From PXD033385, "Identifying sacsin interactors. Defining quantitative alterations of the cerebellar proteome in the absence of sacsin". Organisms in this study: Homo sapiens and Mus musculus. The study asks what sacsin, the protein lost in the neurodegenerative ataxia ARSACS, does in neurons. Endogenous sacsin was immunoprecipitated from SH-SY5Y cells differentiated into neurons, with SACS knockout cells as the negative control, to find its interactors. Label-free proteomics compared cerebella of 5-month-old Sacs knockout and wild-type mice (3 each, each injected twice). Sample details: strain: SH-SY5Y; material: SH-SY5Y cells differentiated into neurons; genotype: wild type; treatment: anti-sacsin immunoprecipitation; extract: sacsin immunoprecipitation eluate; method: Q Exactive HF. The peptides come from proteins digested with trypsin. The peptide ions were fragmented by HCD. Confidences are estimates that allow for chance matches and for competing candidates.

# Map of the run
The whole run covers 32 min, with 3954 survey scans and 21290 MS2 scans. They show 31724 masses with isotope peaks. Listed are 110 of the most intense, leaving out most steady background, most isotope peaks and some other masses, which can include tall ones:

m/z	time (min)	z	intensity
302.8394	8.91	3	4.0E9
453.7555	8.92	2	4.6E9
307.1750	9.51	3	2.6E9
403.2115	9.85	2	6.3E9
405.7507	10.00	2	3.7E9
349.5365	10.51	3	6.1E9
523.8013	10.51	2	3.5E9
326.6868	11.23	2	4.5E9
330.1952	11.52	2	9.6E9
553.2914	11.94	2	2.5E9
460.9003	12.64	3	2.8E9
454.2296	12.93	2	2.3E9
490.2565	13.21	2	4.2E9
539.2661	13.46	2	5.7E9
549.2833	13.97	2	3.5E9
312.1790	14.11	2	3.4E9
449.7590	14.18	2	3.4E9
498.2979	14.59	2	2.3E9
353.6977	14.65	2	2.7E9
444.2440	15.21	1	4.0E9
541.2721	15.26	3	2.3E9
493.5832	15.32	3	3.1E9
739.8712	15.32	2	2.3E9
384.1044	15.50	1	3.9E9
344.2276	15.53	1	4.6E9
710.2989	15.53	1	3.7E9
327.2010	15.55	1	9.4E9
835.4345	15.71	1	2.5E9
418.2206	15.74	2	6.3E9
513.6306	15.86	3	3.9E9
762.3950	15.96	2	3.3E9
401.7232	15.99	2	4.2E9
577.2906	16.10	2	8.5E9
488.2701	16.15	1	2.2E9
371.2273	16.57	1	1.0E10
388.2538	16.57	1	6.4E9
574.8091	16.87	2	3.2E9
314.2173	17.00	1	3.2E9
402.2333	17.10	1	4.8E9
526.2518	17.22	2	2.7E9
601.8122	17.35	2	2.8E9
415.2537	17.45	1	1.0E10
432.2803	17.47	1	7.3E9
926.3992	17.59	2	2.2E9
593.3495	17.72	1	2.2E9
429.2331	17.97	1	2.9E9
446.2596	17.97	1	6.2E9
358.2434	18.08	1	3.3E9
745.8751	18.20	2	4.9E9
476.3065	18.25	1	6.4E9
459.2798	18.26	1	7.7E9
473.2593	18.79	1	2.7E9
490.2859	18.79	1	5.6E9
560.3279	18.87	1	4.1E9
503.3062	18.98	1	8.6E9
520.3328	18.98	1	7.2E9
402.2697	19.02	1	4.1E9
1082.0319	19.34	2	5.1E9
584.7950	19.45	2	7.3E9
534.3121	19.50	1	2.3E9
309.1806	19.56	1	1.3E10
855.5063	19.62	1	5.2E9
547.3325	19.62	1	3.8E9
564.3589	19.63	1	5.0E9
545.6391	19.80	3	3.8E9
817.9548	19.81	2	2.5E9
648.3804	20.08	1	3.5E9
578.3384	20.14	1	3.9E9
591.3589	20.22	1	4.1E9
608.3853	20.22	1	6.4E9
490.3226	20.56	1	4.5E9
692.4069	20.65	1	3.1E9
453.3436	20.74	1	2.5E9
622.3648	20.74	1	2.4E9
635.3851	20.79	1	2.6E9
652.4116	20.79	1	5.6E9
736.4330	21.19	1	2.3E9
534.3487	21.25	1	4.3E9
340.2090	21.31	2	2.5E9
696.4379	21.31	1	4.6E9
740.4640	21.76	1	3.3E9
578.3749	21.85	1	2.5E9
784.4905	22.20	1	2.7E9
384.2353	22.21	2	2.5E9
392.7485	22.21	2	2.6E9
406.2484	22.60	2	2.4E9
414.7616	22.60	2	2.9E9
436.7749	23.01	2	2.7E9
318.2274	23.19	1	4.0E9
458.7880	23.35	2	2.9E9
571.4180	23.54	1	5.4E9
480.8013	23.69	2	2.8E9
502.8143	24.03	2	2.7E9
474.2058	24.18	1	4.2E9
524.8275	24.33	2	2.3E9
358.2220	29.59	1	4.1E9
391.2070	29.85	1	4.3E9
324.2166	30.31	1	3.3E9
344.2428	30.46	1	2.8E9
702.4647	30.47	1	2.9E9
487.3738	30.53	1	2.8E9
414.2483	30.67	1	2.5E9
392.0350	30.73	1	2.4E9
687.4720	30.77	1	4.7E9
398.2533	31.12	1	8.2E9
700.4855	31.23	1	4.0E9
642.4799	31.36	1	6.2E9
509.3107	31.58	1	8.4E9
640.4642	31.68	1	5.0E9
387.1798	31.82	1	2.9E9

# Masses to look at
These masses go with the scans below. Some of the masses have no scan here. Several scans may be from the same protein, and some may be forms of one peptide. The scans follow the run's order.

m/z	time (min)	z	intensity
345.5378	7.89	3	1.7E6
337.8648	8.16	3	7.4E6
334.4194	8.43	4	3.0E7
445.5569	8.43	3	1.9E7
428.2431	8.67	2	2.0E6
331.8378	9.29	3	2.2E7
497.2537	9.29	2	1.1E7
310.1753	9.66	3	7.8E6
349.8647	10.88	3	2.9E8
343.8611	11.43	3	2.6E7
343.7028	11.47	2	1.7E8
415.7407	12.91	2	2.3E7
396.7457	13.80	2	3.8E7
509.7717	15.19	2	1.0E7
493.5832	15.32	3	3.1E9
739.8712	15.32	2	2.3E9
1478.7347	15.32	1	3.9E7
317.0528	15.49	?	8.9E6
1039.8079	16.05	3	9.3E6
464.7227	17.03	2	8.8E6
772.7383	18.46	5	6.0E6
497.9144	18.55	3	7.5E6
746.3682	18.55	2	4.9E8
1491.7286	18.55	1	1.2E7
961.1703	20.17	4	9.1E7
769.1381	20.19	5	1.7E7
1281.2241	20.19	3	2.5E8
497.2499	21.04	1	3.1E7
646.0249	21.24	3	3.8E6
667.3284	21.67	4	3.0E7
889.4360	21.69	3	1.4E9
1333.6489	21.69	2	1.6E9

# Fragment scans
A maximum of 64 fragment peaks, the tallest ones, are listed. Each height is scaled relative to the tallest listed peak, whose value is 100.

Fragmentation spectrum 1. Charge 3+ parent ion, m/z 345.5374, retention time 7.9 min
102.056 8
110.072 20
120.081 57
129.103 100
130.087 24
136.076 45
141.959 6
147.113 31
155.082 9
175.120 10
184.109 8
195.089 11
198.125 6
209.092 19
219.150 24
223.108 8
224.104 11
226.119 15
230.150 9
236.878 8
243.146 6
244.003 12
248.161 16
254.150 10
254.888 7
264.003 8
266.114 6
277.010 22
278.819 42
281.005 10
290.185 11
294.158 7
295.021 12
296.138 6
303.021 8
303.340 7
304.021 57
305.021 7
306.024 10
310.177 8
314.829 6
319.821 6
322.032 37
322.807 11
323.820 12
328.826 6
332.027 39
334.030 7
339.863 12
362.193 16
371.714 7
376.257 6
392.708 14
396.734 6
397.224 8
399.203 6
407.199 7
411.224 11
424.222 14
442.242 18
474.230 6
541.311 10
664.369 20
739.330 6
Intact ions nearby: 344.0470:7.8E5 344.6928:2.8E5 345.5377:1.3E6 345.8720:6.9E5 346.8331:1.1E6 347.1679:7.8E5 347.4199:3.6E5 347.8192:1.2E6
Potential peptides:
#1 KNKPGVYTK (prob. 99%)
Ions assigned:
129.103 → y(1)-H2O
130.087 → y(1)-NH3
136.076 → imm Y
147.113 → y(1)
226.119 → b(2)-NH3
230.150 → y(2)-H2O
243.146 → b(2)
248.161 → y(2)
339.863 → p-NH3(3+)
396.734 → y(7)(2+)
411.224 → y(3)
664.369 → y(6)

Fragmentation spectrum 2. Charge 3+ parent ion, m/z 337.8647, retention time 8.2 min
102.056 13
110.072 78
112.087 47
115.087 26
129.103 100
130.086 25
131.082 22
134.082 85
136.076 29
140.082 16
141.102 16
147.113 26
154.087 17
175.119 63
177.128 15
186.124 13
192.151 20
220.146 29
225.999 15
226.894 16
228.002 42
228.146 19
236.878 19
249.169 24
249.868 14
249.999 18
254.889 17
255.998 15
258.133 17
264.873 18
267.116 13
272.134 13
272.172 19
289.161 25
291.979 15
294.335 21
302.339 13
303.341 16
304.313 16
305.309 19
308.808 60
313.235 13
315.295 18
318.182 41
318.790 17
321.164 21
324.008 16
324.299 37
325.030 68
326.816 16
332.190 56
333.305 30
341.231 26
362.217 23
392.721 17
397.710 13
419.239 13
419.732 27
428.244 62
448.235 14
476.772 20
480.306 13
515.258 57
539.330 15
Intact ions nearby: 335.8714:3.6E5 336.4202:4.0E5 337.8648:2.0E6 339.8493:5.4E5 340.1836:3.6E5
Potential peptides:
#1 RAIRPENR (prob. 99%)
Ions assigned:
102.056 → imm E
112.087 → imm R-NH3
175.119 → y(1)
228.146 → b(2)
249.169 → b(4)(2+)
258.133 → y(4)(2+)
272.134 → y(2)-NH3
289.161 → y(2)
313.235 → a(3)
332.190 → p-NH3(3+)
341.231 → b(3)
362.217 → b(6)(2+)
392.721 → y(6)(2+)
419.239 → b(7)(2+)
419.732 → y(7)-NH3(2+)
428.244 → y(7)(2+)
480.306 → b(4)-NH3
515.258 → y(4)

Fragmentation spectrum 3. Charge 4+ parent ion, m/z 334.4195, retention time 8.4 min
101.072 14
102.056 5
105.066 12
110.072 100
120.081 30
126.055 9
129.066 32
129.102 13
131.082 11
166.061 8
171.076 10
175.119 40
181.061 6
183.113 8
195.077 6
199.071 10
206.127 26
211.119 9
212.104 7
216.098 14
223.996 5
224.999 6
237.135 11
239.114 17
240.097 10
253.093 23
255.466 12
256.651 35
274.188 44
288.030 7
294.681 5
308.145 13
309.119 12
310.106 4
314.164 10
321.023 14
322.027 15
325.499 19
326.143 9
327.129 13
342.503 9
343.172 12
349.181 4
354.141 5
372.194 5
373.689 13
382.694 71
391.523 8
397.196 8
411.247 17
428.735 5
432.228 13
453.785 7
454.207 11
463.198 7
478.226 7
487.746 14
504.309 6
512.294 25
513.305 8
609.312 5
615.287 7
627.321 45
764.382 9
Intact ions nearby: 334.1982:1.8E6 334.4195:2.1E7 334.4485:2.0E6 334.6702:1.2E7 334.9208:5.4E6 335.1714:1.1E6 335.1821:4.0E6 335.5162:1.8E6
Potential peptides:
#1 QQSQVHDTHVR (prob. 99%)
Ions assigned:
101.072 → a(1)
110.072 → imm H
175.119 → y(1)
206.127 → y(3)(2+)
216.098 → QS internal
237.135 → VH internal
239.114 → b(2)-H2O
240.097 → b(2)-NH3
253.093 → HD internal
255.466 → y(6)(3+)
256.651 → y(4)(2+)
274.188 → y(2)
314.164 → y(5)(2+)
326.143 → b(3)-H2O
327.129 → b(3)-NH3
354.141 → HDT internal
373.689 → y(6)-H2O(2+)
382.694 → y(6)(2+)
411.247 → y(3)
432.228 → y(7)(2+)
454.207 → b(4)-H2O
487.746 → y(8)-NH3(2+)
512.294 → y(4)
609.312 → y(5)-H2O
627.321 → y(5)
764.382 → y(6)

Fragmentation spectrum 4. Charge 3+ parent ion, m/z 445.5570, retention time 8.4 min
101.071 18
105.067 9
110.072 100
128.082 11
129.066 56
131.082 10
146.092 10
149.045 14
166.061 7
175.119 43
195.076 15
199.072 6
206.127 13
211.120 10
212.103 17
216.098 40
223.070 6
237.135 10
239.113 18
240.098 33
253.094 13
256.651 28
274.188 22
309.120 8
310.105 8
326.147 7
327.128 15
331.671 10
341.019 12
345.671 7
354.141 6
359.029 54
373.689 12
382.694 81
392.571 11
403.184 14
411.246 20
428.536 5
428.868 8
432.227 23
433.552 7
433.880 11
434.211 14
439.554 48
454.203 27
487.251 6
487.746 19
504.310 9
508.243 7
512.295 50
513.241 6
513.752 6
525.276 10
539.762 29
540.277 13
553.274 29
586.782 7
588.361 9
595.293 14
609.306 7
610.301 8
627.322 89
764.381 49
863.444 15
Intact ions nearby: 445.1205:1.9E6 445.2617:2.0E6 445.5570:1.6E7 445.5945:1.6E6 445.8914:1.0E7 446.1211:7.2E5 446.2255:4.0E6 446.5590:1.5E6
The same neutral mass as scan 3, at another charge and at about the same time. The peaks in common include that scan's y(3), y(3)(2+), y(4), y(4)(2+), y(5), y(6), y(6)(2+) and y(7)(2+).
Potential peptides:
#1 QQSQVHDTHVR (prob. 99%)
Ions assigned:
101.071 → a(1)
110.072 → imm H
175.119 → y(1)
206.127 → y(3)(2+)
216.098 → QS internal
237.135 → VH internal
239.113 → b(2)-H2O
240.098 → b(2)-NH3
253.094 → HD internal
256.651 → y(4)(2+)
274.188 → y(2)
326.147 → b(3)-H2O
327.128 → b(3)-NH3
345.671 → b(6)-H2O(2+)
354.141 → HDT internal
373.689 → y(6)-H2O(2+)
382.694 → y(6)(2+)
403.184 → b(7)-H2O(2+)
411.246 → y(3)
432.227 → y(7)(2+)
439.554 → p-H2O(3+)
454.203 → b(4)-H2O
487.251 → y(8)-H2O(2+)
487.746 → y(8)-NH3(2+)
512.295 → y(4)
553.274 → b(5)-H2O
595.293 → y(10)-NH3(2+)
609.306 → y(5)-H2O
610.301 → y(5)-NH3
627.322 → y(5)
764.381 → y(6)
863.444 → y(7)

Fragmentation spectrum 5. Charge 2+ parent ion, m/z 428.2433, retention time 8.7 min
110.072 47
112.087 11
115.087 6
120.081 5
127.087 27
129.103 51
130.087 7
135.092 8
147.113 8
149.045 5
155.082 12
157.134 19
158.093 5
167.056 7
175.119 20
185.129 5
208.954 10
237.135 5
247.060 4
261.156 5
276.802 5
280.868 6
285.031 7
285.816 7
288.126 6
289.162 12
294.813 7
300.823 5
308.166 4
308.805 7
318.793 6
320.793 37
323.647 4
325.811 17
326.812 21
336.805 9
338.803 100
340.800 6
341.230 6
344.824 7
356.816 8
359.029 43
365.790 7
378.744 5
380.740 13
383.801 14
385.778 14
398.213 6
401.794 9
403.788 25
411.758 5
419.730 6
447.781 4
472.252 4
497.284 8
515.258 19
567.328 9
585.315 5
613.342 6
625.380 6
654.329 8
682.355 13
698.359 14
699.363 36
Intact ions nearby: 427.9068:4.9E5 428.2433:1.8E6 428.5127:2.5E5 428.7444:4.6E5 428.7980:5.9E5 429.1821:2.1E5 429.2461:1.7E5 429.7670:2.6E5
Compared with scan 2, this peptide measures about 156.10 Da lighter. Shared peaks include that scan's y(1), y(2) and y(4). Shifted by that mass: that scan's b(3) to 185.129 (b(2) here).
Potential peptides:
#1 AIRPENR (prob. 85%)
Ions assigned:
112.087 → imm R-NH3
157.134 → a(2)
158.093 → y(1)-NH3
175.119 → y(1)
185.129 → b(2)
289.162 → y(2)
341.230 → b(3)
419.730 → p-NH3(2+)
515.258 → y(4)
567.328 → b(5)
654.329 → y(5)-NH3

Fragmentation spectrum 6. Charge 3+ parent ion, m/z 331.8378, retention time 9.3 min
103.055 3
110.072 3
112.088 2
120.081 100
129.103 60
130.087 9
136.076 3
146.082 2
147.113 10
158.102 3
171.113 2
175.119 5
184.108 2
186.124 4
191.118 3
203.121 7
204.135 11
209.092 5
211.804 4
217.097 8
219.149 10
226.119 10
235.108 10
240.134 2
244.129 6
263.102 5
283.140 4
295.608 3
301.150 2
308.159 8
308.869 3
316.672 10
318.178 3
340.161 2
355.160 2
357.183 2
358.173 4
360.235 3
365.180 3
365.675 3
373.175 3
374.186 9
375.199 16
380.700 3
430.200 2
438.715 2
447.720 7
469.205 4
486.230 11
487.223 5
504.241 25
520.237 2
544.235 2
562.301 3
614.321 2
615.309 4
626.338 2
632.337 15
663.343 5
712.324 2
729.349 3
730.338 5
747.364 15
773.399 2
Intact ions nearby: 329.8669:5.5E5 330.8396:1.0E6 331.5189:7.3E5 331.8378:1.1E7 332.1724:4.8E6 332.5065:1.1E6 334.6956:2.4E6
Potential peptides:
#1 VFDKEGNGK (prob. 99%)
Ions assigned:
120.081 → imm F
129.103 → y(1)-H2O
130.087 → y(1)-NH3
147.113 → y(1)
186.124 → y(2)-H2O
204.135 → y(2)
219.149 → a(2)
235.108 → FD-CO internal
244.129 → DK internal
263.102 → FD internal
301.150 → y(3)-NH3
308.159 → y(6)-NH3(2+)
316.672 → y(6)(2+)
318.178 → y(3)
355.160 → DKE-H2O internal
358.173 → y(4)-NH3
365.180 → y(7)-H2O(2+)
365.675 → y(7)-NH3(2+)
373.175 → DKE internal
374.186 → y(7)(2+)
375.199 → y(4)
438.715 → y(8)-H2O(2+)
447.720 → y(8)(2+)
486.230 → y(5)-H2O
504.241 → y(5)
520.237 → FDKE internal
614.321 → y(6)-H2O
615.309 → y(6)-NH3
632.337 → y(6)
729.349 → y(7)-H2O
730.338 → y(7)-NH3
747.364 → y(7)

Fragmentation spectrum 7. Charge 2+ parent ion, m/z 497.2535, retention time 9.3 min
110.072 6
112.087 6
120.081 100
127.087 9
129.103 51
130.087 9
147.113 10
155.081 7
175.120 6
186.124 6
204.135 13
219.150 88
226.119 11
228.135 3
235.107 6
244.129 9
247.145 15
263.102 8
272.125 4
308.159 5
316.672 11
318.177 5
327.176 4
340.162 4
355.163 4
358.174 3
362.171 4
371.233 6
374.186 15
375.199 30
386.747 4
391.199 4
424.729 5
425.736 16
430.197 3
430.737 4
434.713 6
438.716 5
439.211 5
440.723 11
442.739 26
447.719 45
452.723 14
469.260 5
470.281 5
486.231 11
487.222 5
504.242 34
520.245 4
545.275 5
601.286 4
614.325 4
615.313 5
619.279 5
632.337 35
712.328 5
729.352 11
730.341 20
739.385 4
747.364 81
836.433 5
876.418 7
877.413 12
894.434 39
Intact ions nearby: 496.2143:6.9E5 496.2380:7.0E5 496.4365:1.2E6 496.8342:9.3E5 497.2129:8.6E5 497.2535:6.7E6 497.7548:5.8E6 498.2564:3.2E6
Same neutral mass as scan 6, in a different charge state and at about the same time. Recurring here: that scan's y(3), y(4), y(5), y(6), y(6)(2+), y(7), y(7)(2+) and y(8)(2+).
Potential peptides:
#1 VFDKEGNGK (prob. 99%)
Ions assigned:
120.081 → imm F
129.103 → y(1)-H2O
130.087 → y(1)-NH3
147.113 → y(1)
186.124 → y(2)-H2O
204.135 → y(2)
219.150 → a(2)
235.107 → FD-CO internal
244.129 → DK internal
247.145 → b(2)
263.102 → FD internal
308.159 → y(6)-NH3(2+)
316.672 → y(6)(2+)
318.177 → y(3)
358.174 → y(4)-NH3
362.171 → b(3)
374.186 → y(7)(2+)
375.199 → y(4)
391.199 → FDK internal
430.197 → DKEG internal
438.716 → y(8)-H2O(2+)
439.211 → y(8)-NH3(2+)
447.719 → y(8)(2+)
486.231 → y(5)-H2O
504.242 → y(5)
614.325 → y(6)-H2O
615.313 → y(6)-NH3
632.337 → y(6)
729.352 → y(7)-H2O
730.341 → y(7)-NH3
747.364 → y(7)
876.418 → y(8)-H2O
877.413 → y(8)-NH3
894.434 → y(8)

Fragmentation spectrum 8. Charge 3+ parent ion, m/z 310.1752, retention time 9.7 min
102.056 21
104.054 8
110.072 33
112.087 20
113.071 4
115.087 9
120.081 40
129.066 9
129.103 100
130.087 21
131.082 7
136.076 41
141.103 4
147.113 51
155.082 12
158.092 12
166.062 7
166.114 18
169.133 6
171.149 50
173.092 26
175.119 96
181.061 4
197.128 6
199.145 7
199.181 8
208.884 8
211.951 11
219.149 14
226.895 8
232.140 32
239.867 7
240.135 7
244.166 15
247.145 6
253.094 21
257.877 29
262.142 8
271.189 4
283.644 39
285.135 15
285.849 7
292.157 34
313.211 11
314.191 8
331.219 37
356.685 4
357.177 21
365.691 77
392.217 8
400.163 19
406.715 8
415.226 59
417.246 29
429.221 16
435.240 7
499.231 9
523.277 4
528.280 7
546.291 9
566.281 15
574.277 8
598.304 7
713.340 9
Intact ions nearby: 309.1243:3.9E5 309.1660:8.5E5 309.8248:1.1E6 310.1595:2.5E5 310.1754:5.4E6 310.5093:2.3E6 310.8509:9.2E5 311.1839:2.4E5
Potential peptides:
#1 VVFHDRR (prob. 99%)
Ions assigned:
110.072 → imm H
112.087 → imm R-NH3
120.081 → imm F
158.092 → y(1)-NH3
166.114 → y(2)(2+)
171.149 → a(2)
175.119 → y(1)
199.145 → b(2)
219.149 → VF-CO internal
247.145 → VF internal
253.094 → HD internal
283.644 → y(4)-NH3(2+)
285.135 → FH internal
292.157 → y(4)(2+)
313.211 → y(2)-H2O
314.191 → y(2)-NH3
331.219 → y(2)
356.685 → y(5)-H2O(2+)
357.177 → y(5)-NH3(2+)
365.691 → y(5)(2+)
400.163 → FHD internal
406.715 → y(6)-NH3(2+)
415.226 → y(6)(2+)
429.221 → y(3)-NH3
499.231 → VFHD internal
566.281 → y(4)-NH3
598.304 → b(5)

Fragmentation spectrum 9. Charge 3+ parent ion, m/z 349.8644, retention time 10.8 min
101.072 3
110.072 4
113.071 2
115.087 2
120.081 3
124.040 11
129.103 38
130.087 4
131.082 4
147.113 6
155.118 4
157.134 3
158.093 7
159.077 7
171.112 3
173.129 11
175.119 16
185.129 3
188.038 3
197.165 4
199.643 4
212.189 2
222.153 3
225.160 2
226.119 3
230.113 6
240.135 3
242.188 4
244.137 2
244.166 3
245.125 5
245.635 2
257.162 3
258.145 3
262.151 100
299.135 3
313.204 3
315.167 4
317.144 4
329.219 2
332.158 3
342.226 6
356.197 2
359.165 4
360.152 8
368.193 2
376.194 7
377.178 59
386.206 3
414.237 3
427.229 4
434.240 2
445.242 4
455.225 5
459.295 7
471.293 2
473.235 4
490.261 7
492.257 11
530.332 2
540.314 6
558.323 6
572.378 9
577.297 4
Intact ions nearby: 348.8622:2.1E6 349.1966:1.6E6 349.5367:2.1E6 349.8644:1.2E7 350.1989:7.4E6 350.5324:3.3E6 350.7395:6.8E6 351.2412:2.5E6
Potential peptides:
#1 LKSAASLN(+0.98)SR (prob. 98%)
Ions assigned:
131.082 → SA-CO internal
158.093 → y(1)-NH3
159.077 → SA internal
175.119 → y(1)
225.160 → b(2)-NH3
230.113 → SAA internal
242.188 → b(2)
245.125 → y(2)-NH3
245.635 → y(4)(2+)
262.151 → y(2)
317.144 → SAAS internal
329.219 → b(3)
359.165 → y(3)-H2O
360.152 → y(3)-NH3
377.178 → y(3)
471.293 → b(5)
473.235 → y(4)-NH3
490.261 → y(4)
530.332 → a(6)
540.314 → b(6)-H2O
558.323 → b(6)
577.297 → y(5)

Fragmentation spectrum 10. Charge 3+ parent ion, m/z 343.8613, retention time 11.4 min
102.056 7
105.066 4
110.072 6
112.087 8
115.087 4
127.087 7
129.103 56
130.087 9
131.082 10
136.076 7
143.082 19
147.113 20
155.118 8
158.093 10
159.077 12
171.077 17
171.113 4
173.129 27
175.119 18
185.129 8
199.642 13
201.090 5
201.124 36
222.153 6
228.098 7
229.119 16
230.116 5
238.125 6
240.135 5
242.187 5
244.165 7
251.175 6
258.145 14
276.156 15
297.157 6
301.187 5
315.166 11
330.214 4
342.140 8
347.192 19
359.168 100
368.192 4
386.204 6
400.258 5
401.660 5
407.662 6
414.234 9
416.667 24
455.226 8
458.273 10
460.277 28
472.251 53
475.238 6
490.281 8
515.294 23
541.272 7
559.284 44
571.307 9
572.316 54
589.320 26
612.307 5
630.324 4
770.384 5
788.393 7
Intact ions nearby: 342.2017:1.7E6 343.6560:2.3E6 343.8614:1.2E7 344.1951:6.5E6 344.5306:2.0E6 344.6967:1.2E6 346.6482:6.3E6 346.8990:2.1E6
Relative to scan 9, this peptide measures about 18.01 Da lighter. Shared peaks include scan 9's b(2) and y(1). Moved by the same mass: scan 9's y(3) to 359.168, y(4) to 472.251, y(5) to 559.284.
Potential peptides:
#1 LKSAASLN(-17.03)SR (prob. 65%)
Ions assigned:
112.087 → imm R-NH3
158.093 → y(1)-NH3
175.119 → y(1)
230.116 → SAA internal
242.187 → b(2)
342.140 → y(3)-NH3
359.168 → y(3)
400.258 → b(4)
455.226 → y(4)-NH3
472.251 → y(4)
541.272 → y(5)-H2O
559.284 → y(5)
612.307 → y(6)-H2O
630.324 → y(6)
770.384 → y(8)-H2O
788.393 → y(8)

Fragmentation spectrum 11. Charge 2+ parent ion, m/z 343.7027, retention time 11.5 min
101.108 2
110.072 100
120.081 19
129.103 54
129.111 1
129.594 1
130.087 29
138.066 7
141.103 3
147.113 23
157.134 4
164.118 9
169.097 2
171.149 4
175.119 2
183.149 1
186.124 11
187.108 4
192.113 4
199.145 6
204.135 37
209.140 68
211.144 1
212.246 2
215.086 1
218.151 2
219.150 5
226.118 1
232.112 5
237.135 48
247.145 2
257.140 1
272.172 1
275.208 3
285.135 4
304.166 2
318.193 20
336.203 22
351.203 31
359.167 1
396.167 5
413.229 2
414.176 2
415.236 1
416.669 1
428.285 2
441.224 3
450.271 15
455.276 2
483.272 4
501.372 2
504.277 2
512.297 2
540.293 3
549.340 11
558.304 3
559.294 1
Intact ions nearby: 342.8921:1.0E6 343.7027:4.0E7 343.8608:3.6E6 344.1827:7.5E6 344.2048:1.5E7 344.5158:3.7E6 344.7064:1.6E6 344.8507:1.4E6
Potential peptides: unidentified

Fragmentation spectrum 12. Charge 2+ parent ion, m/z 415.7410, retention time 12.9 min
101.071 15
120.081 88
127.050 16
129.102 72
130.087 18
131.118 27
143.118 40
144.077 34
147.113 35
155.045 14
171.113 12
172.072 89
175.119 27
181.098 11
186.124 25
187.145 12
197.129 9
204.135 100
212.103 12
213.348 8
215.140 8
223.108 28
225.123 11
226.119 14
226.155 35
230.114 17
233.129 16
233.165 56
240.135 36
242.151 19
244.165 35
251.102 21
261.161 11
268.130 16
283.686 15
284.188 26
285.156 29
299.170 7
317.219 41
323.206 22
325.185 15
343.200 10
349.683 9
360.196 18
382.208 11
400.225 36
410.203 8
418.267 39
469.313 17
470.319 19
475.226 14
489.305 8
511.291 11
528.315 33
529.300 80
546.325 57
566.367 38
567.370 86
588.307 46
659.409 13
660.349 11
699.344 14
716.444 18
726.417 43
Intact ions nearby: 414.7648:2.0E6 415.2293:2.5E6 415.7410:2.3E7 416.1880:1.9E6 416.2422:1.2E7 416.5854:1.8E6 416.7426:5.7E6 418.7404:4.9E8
Potential peptides:
#1 NGIQTIGK (prob. 99%)
Ions assigned:
101.071 → imm Q
129.102 → y(1)-H2O
130.087 → y(1)-NH3
144.077 → a(2)
147.113 → y(1)
155.045 → b(2)-NH3
172.072 → b(2)
186.124 → y(2)-H2O
204.135 → y(2)
268.130 → b(3)-NH3
285.156 → b(3)
299.170 → GIQ internal
317.219 → y(3)
325.185 → IQT-H2O internal
343.200 → IQT internal
418.267 → y(4)
528.315 → y(5)-H2O
529.300 → y(5)-NH3
546.325 → y(5)
659.409 → y(6)

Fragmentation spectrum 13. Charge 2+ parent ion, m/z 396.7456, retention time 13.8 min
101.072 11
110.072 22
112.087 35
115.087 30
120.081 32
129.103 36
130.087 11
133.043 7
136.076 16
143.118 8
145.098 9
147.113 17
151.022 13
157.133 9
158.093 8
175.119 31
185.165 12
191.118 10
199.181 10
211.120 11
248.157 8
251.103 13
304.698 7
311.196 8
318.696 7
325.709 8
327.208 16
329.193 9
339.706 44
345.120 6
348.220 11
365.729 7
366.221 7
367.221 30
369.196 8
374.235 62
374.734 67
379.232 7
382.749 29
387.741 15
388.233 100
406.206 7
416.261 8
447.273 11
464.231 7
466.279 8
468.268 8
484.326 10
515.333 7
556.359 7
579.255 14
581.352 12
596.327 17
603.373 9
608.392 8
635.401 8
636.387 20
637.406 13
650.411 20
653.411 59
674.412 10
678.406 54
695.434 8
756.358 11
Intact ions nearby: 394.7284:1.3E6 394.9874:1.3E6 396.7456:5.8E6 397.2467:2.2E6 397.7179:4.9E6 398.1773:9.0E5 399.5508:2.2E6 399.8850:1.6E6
Potential peptides:
#1 RPLPGPR (prob. 75%)
Ions assigned:
112.087 → imm R-NH3
158.093 → y(1)-NH3
175.119 → y(1)
318.696 → y(6)(2+)
329.193 → y(3)
387.741 → p-H2O(2+)
388.233 → p-NH3(2+)
447.273 → b(4)-NH3
636.387 → y(6)

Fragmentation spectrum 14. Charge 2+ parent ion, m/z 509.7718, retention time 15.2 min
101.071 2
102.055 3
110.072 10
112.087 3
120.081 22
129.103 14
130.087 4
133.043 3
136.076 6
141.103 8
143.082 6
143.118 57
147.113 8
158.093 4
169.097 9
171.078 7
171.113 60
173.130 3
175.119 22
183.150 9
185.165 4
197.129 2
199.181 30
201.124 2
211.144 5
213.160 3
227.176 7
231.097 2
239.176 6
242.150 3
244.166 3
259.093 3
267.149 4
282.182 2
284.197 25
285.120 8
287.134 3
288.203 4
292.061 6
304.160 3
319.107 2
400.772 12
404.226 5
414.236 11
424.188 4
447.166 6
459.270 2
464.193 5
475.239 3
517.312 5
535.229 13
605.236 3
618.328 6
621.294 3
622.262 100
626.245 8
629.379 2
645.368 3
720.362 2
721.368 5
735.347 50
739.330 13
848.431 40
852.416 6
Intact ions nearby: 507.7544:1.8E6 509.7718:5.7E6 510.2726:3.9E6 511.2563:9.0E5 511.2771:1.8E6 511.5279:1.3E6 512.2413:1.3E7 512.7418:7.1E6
Potential peptides:
#1 AVLISAC(+57.02)ER (prob. 99%)
Ions assigned:
102.055 → imm E
112.087 → imm R-NH3
133.043 → imm C(cam)
143.118 → a(2)
158.093 → y(1)-NH3
171.113 → b(2)
173.130 → IS-CO internal
175.119 → y(1)
185.165 → VL-CO internal
199.181 → LI-CO internal
201.124 → IS internal
213.160 → VL internal
227.176 → LI internal
284.197 → b(3)
287.134 → y(2)-NH3
304.160 → y(2)
319.107 → SAC(+57.02) internal
447.166 → y(3)-NH3
464.193 → y(3)
535.229 → y(4)
605.236 → y(5)-NH3
622.262 → y(5)
735.347 → y(6)
848.431 → y(7)

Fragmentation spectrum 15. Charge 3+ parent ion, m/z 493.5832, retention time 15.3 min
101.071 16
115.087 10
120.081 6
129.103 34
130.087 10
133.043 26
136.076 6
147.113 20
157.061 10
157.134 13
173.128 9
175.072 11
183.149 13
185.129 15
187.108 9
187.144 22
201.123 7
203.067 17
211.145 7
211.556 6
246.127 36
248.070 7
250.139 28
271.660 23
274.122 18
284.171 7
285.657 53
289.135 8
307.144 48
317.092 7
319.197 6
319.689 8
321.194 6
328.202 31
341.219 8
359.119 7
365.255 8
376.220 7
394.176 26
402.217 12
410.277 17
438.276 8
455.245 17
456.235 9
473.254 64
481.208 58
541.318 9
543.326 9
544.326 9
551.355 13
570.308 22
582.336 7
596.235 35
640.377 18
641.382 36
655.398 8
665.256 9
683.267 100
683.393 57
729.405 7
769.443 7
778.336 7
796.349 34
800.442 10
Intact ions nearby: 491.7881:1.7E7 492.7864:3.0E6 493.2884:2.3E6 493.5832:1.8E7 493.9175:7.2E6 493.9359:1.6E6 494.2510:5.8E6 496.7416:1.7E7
Potential peptides:
#1 C(+57.02)LKAPILSDSSC(+57.02)K (prob. 99%)
Ions assigned:
129.103 → y(1)-H2O
130.087 → y(1)-NH3
133.043 → a(1)
147.113 → y(1)
157.061 → SS-H2O internal
173.128 → LS-CO internal
175.072 → SS internal
183.149 → PI-CO internal
201.123 → LS internal
203.067 → SD internal
211.145 → PI internal
246.127 → a(2)
248.070 → SC(+57.02) internal
274.122 → b(2)
285.657 → b(5)(2+)
289.135 → y(2)-H2O
307.144 → y(2)
394.176 → y(3)
402.217 → b(3)
410.277 → LKAP internal
455.245 → b(4)-H2O
473.254 → b(4)
481.208 → y(4)
570.308 → b(5)
596.235 → y(5)
655.398 → a(6)
665.256 → y(6)-H2O
683.267 → y(6)
683.393 → b(6)
778.336 → y(7)-H2O
796.349 → y(7)

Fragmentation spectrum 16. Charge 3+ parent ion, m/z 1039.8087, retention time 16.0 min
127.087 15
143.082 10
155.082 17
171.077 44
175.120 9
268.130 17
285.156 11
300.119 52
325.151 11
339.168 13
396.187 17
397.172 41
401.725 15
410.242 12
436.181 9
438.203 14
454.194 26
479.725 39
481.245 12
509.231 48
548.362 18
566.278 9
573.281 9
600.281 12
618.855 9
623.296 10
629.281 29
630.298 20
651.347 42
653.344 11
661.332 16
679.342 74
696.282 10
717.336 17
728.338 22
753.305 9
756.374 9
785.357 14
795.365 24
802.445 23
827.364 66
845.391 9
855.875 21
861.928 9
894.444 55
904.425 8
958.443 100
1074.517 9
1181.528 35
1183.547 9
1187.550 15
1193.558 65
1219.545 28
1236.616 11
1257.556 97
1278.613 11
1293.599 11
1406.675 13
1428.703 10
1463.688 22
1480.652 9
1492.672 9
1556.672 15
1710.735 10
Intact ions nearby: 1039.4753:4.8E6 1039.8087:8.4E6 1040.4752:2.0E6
Potential peptides: unknown

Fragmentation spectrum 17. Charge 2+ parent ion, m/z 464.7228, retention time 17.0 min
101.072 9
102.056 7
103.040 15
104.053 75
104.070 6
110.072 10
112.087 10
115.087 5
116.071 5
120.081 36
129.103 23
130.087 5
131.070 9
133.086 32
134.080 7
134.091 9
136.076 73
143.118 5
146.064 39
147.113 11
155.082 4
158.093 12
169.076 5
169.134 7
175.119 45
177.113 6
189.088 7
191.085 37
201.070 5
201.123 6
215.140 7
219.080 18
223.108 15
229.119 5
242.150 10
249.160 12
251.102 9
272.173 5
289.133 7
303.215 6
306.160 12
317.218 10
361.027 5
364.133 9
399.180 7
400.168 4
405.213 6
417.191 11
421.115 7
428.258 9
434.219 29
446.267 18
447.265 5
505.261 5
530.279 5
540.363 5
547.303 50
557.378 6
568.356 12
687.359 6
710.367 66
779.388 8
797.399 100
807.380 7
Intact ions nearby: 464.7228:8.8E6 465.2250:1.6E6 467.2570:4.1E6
Potential peptides:
#1 MSYLQMR (prob. 99%)
Ions assigned:
101.072 → imm Q
104.053 → imm M
112.087 → imm R-NH3
136.076 → imm Y
158.093 → y(1)-NH3
175.119 → y(1)
191.085 → a(2)
201.070 → b(2)-H2O
219.080 → b(2)
223.108 → SY-CO internal
242.150 → LQ internal
251.102 → SY internal
289.133 → y(2)-NH3
306.160 → y(2)
364.133 → b(3)-H2O
405.213 → YLQ internal
417.191 → y(3)-NH3
434.219 → y(3)
530.279 → y(4)-NH3
547.303 → y(4)
710.367 → y(5)
779.388 → y(6)-H2O
797.399 → y(6)

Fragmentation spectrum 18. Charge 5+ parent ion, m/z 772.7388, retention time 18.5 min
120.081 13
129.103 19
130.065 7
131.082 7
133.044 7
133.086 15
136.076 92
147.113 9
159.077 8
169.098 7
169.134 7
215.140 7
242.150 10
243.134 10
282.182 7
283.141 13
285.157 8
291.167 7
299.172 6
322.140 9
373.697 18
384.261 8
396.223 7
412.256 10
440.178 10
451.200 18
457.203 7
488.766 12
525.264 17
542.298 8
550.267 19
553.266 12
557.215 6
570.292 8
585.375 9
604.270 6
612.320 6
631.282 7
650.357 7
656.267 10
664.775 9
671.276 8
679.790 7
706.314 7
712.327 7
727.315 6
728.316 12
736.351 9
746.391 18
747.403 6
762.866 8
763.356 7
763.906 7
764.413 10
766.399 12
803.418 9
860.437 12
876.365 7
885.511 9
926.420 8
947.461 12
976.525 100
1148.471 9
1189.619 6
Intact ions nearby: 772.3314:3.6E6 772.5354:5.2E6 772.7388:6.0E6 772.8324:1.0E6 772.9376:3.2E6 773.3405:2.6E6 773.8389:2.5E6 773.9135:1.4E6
Potential peptides:
#1 SAYP(+15.99)GQITSNMFC(+57.02)AGYLEGGKDSC(+57.02)QGDSGGPVVC(+57.02)SGK as its M+2 isotope (prob. 50%)
#2 SAYPGQITSNM(+15.99)FC(+57.02)AGYLEGGKDSC(+57.02)QGDSGGPVVC(+57.02)SGK as its M+2 isotope (prob. 40%)
The fragments leave the site open.
Ions assigned under the best match:
120.081 → imm F
129.103 → y(1)-H2O
131.082 → a(2)
133.044 → imm C(cam)
136.076 → imm Y
147.113 → y(1)
159.077 → b(2)
291.167 → y(3)
299.172 → GQI internal
322.140 → b(3)
373.697 → y(7)(2+)
451.200 → y(4)
550.267 → y(5)
746.391 → y(7)
803.418 → y(8)
860.437 → y(9)
947.461 → y(10)

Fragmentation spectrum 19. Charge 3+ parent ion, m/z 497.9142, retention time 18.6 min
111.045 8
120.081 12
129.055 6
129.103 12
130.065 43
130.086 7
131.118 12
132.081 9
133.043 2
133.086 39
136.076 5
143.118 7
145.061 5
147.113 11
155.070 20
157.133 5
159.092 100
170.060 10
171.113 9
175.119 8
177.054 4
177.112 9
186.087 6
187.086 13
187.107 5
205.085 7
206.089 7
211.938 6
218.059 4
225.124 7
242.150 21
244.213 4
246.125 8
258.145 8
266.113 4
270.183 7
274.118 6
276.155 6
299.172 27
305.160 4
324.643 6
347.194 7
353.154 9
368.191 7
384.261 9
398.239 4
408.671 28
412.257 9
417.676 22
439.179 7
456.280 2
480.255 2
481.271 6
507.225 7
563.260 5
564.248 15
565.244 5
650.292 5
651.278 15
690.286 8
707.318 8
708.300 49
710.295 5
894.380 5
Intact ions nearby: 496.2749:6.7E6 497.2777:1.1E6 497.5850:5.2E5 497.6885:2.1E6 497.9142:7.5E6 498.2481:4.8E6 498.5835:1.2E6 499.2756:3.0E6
Potential peptides:
#1 LQGIVSWGSGC(+57.02)AQ(+0.98)K (prob. 99%)
Ions assigned:
129.103 → y(1)-H2O
130.086 → y(1)-NH3
133.043 → imm C(cam)
143.118 → GI-CO internal
145.061 → GS internal
147.113 → y(1)
159.092 → imm W
171.113 → GI internal
186.087 → QG internal
187.107 → VS internal
218.059 → GC(+57.02) internal
225.124 → b(2)-NH3
242.150 → b(2)
246.125 → SW-CO internal
258.145 → y(2)-H2O
270.183 → GIV internal
274.118 → SW internal
276.155 → y(2)
299.172 → b(3)
347.194 → y(3)
384.261 → a(4)
398.239 → QGIV internal
412.257 → b(4)
439.179 → y(8)-NH3(2+)
507.225 → y(4)
564.248 → y(5)
651.278 → y(6)
690.286 → y(7)-H2O
708.300 → y(7)
894.380 → y(8)

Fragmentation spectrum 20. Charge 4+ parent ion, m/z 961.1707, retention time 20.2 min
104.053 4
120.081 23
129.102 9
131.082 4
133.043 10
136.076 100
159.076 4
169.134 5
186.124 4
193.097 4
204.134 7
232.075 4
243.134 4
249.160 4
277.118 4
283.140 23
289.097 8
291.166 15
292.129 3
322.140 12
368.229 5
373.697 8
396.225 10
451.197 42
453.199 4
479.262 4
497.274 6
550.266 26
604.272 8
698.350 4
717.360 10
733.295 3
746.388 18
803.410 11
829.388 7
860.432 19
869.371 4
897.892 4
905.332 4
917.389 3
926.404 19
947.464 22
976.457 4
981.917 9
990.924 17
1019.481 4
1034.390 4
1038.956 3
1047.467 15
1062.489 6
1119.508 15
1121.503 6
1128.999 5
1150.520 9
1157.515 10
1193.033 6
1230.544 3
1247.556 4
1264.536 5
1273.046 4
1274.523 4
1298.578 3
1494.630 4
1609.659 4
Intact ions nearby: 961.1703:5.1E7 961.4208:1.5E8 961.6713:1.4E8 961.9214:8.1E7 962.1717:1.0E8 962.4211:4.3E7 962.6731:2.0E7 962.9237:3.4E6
Potential peptides:
#1 SAYPGQITSNMFC(+57.02)AGYLEGGKDSC(+57.02)QGDSGGPVVC(+57.02)SGK (prob. 99%)
Ions assigned:
104.053 → imm M
120.081 → imm F
129.102 → y(1)-H2O
131.082 → a(2)
133.043 → imm C(cam)
136.076 → imm Y
159.076 → b(2)
186.124 → y(2)-H2O
204.134 → y(2)
232.075 → C(+57.02)A internal
243.134 → LE internal
283.140 → PGQ internal
289.097 → C(+57.02)Q internal
291.166 → y(3)
292.129 → AGY internal
322.140 → b(3)
373.697 → y(7)(2+)
396.225 → PGQI internal
451.197 → y(4)
497.274 → PGQIT internal
550.266 → y(5)
604.272 → b(6)
717.360 → b(7)
746.388 → y(7)
803.410 → y(8)
860.432 → y(9)
897.892 → y(18)(2+)
917.389 → y(19)-H2O(2+)
926.404 → y(19)(2+)
947.464 → y(10)
981.917 → y(20)-H2O(2+)
990.924 → y(20)(2+)
1019.481 → b(10)
1038.956 → y(21)-NH3(2+)
1047.467 → y(21)(2+)
1062.489 → y(11)
1119.508 → y(12)
1128.999 → y(22)(2+)
1150.520 → b(11)
1157.515 → y(23)(2+)
1193.033 → y(24)(2+)
1230.544 → y(13)-NH3
1264.536 → y(25)-NH3(2+)
1273.046 → y(25)(2+)
1494.630 → y(15)
1609.659 → y(16)

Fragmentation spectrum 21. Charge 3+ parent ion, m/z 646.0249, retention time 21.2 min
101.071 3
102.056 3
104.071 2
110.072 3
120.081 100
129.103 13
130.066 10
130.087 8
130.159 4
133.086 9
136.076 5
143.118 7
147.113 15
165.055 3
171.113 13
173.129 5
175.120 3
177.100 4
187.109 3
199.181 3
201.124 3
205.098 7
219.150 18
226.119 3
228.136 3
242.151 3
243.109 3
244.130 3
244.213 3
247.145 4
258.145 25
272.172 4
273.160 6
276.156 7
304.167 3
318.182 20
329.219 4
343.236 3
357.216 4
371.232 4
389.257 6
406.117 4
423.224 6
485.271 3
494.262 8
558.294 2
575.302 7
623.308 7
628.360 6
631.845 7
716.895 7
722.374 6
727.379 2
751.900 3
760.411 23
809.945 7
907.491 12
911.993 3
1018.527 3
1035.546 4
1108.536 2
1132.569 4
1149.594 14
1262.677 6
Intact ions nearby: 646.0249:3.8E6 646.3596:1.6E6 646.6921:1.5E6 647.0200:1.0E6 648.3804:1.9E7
Potential peptides:
#1 LGFVSGLINQGKVEAFEK (prob. 99%)
Ions assigned:
101.071 → imm Q
102.056 → imm E
120.081 → imm F
129.103 → y(1)-H2O
130.087 → y(1)-NH3
143.118 → a(2)
147.113 → y(1)
171.113 → b(2)
187.109 → VS internal
205.098 → GF internal
219.150 → FV-CO internal
226.119 → VSG-H2O internal
228.136 → IN internal
243.109 → NQ internal
244.130 → VSG internal
247.145 → FV internal
258.145 → y(2)-H2O
276.156 → y(2)
304.167 → GFV internal
318.182 → b(3)
357.216 → KVE internal
371.232 → SGLI internal
423.224 → y(3)
494.262 → y(4)
575.302 → y(10)(2+)
623.308 → y(5)
631.845 → y(11)(2+)
716.895 → y(13)(2+)
722.374 → y(6)
751.900 → y(14)-NH3(2+)
760.411 → y(14)(2+)
809.945 → y(15)(2+)
907.491 → y(8)
911.993 → y(17)(2+)
1018.527 → y(9)-NH3
1035.546 → y(9)
1132.569 → y(10)-NH3
1149.594 → y(10)
1262.677 → y(11)

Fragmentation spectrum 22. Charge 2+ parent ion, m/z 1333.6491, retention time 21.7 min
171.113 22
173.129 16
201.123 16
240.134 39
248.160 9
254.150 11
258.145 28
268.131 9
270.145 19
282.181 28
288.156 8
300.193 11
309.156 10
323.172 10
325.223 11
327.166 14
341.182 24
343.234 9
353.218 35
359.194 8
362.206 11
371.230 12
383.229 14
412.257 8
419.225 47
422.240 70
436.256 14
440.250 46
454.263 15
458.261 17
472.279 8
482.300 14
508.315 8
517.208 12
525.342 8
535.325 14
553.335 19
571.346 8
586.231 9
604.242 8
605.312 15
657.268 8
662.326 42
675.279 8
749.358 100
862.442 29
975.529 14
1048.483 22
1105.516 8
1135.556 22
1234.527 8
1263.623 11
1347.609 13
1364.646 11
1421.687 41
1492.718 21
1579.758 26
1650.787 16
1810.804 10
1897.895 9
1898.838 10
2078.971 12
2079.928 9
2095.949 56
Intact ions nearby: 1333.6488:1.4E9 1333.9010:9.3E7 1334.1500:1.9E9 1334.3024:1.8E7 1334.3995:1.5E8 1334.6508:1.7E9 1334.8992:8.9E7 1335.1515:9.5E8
Potential peptides:
#1 VASISLPTSC(+57.02)ASAGTQC(+57.02)LISGWGNTK (prob. 99%)
Ions assigned:
171.113 → b(2)
173.129 → SI-CO internal
201.123 → SI internal
240.134 → b(3)-H2O
248.160 → y(2)
258.145 → b(3)
270.145 → SIS-H2O internal
288.156 → SIS internal
343.234 → a(4)
353.218 → b(4)-H2O
359.194 → ASIS internal
362.206 → y(3)
371.230 → b(4)
419.225 → y(4)
440.250 → b(5)-H2O
458.261 → b(5)
517.208 → PTSC(+57.02)A internal
553.335 → b(6)-H2O
571.346 → b(6)
604.242 → PTSC(+57.02)AS internal
605.312 → y(5)
662.326 → y(6)
749.358 → y(7)
862.442 → y(8)
975.529 → y(9)
1048.483 → y(20)(2+)
1135.556 → y(10)
1263.623 → y(11)
1364.646 → y(12)
1421.687 → y(13)
1492.718 → y(14)
1579.758 → y(15)
1650.787 → y(16)
1810.804 → y(17)
2095.949 → y(20)

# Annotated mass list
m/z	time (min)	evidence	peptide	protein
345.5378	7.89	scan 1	KNKPGVYTK	PRSS1 of Bos taurus (or a close relative), a contaminant
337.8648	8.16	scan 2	RAIRPENR	EMD
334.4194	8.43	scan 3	QQSQVHDTHVR	CRISPLD1
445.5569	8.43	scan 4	QQSQVHDTHVR	CRISPLD1
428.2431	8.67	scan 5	AIRPENR	EMD
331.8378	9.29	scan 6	VFDKEGNGK	MYL6B
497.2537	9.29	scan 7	VFDKEGNGK	MYL6B
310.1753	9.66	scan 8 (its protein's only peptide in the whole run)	VVFHDRR	TFCP2L1 (or a close relative) (rests on one peptide)
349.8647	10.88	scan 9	LKSAASLN(+0.98)SR	PRSS1 of Bos taurus, a contaminant
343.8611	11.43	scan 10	LKSAASLN(-17.03)SR (uncertain)	PRSS1 of Bos taurus, a contaminant, if the peptide is right
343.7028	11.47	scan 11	no label	-
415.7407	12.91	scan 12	NGIQTIGK	CRISPLD1
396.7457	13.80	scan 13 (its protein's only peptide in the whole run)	RPLPGPR (uncertain)	Katna1, if the peptide is right (rests on one peptide)
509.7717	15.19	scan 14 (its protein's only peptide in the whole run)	AVLISAC(+57.02)ER	TMEM59L (rests on one peptide)
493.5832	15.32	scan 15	C(+57.02)LKAPILSDSSC(+57.02)K	PRSS1 of Bos taurus, a contaminant
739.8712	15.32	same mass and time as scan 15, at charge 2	C(+57.02)LKAPILSDSSC(+57.02)K	PRSS1 of Bos taurus, a contaminant
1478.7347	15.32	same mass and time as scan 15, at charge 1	C(+57.02)LKAPILSDSSC(+57.02)K	PRSS1 of Bos taurus, a contaminant
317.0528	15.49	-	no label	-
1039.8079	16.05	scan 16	no label	-
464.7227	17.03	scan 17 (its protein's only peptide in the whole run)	MSYLQMR	TMEM59 (rests on one peptide)
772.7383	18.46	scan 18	SAYP(+15.99)GQITSNMFC(+57.02)AGYLEGGKDSC(+57.02)QGDSGGPVVC(+57.02)SGK as its M+2 isotope (site uncertain)	PRSS1 of Bos taurus, a contaminant
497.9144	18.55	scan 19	LQGIVSWGSGC(+57.02)AQ(+0.98)K	PRSS1 of Bos taurus, a contaminant
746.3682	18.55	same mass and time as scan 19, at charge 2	LQGIVSWGSGC(+57.02)AQ(+0.98)K	PRSS1 of Bos taurus, a contaminant
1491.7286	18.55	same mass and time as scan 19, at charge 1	LQGIVSWGSGC(+57.02)AQ(+0.98)K	PRSS1 of Bos taurus, a contaminant
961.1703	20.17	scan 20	SAYPGQITSNMFC(+57.02)AGYLEGGKDSC(+57.02)QGDSGGPVVC(+57.02)SGK	PRSS1 of Bos taurus, a contaminant
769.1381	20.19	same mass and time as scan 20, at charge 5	SAYPGQITSNMFC(+57.02)AGYLEGGKDSC(+57.02)QGDSGGPVVC(+57.02)SGK	PRSS1 of Bos taurus, a contaminant
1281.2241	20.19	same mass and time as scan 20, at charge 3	SAYPGQITSNMFC(+57.02)AGYLEGGKDSC(+57.02)QGDSGGPVVC(+57.02)SGK	PRSS1 of Bos taurus, a contaminant
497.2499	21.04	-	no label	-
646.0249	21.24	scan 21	LGFVSGLINQGKVEAFEK	ATP6V0A2
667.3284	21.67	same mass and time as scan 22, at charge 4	VASISLPTSC(+57.02)ASAGTQC(+57.02)LISGWGNTK	PRSS1 of Bos taurus, a contaminant
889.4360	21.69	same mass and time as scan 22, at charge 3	VASISLPTSC(+57.02)ASAGTQC(+57.02)LISGWGNTK	PRSS1 of Bos taurus, a contaminant
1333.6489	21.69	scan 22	VASISLPTSC(+57.02)ASAGTQC(+57.02)LISGWGNTK	PRSS1 of Bos taurus, a contaminant

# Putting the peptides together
- Scans 1, 9, 15, 18, 19, 20 and 22: 6 peptides of Serine protease 1 (PRSS1, P00760, Bos taurus), a common contaminant. These scans cover residues 113-148 and 160-231 of its 246 residues. 1 of the peptides could also come from a close relative. Scan 10 may belong here too.
- Scans 2 and 5: 2 peptides of Emerin (EMD, P50402). These scans cover residues 204-211 of its 254 residues.
- Scans 3, 4 and 12: 2 peptides of Cysteine-rich secretory protein LCCL domain-containing 1 (CRISPLD1, Q9H336). These scans cover residues 262-272 and 370-377 of its 500 residues.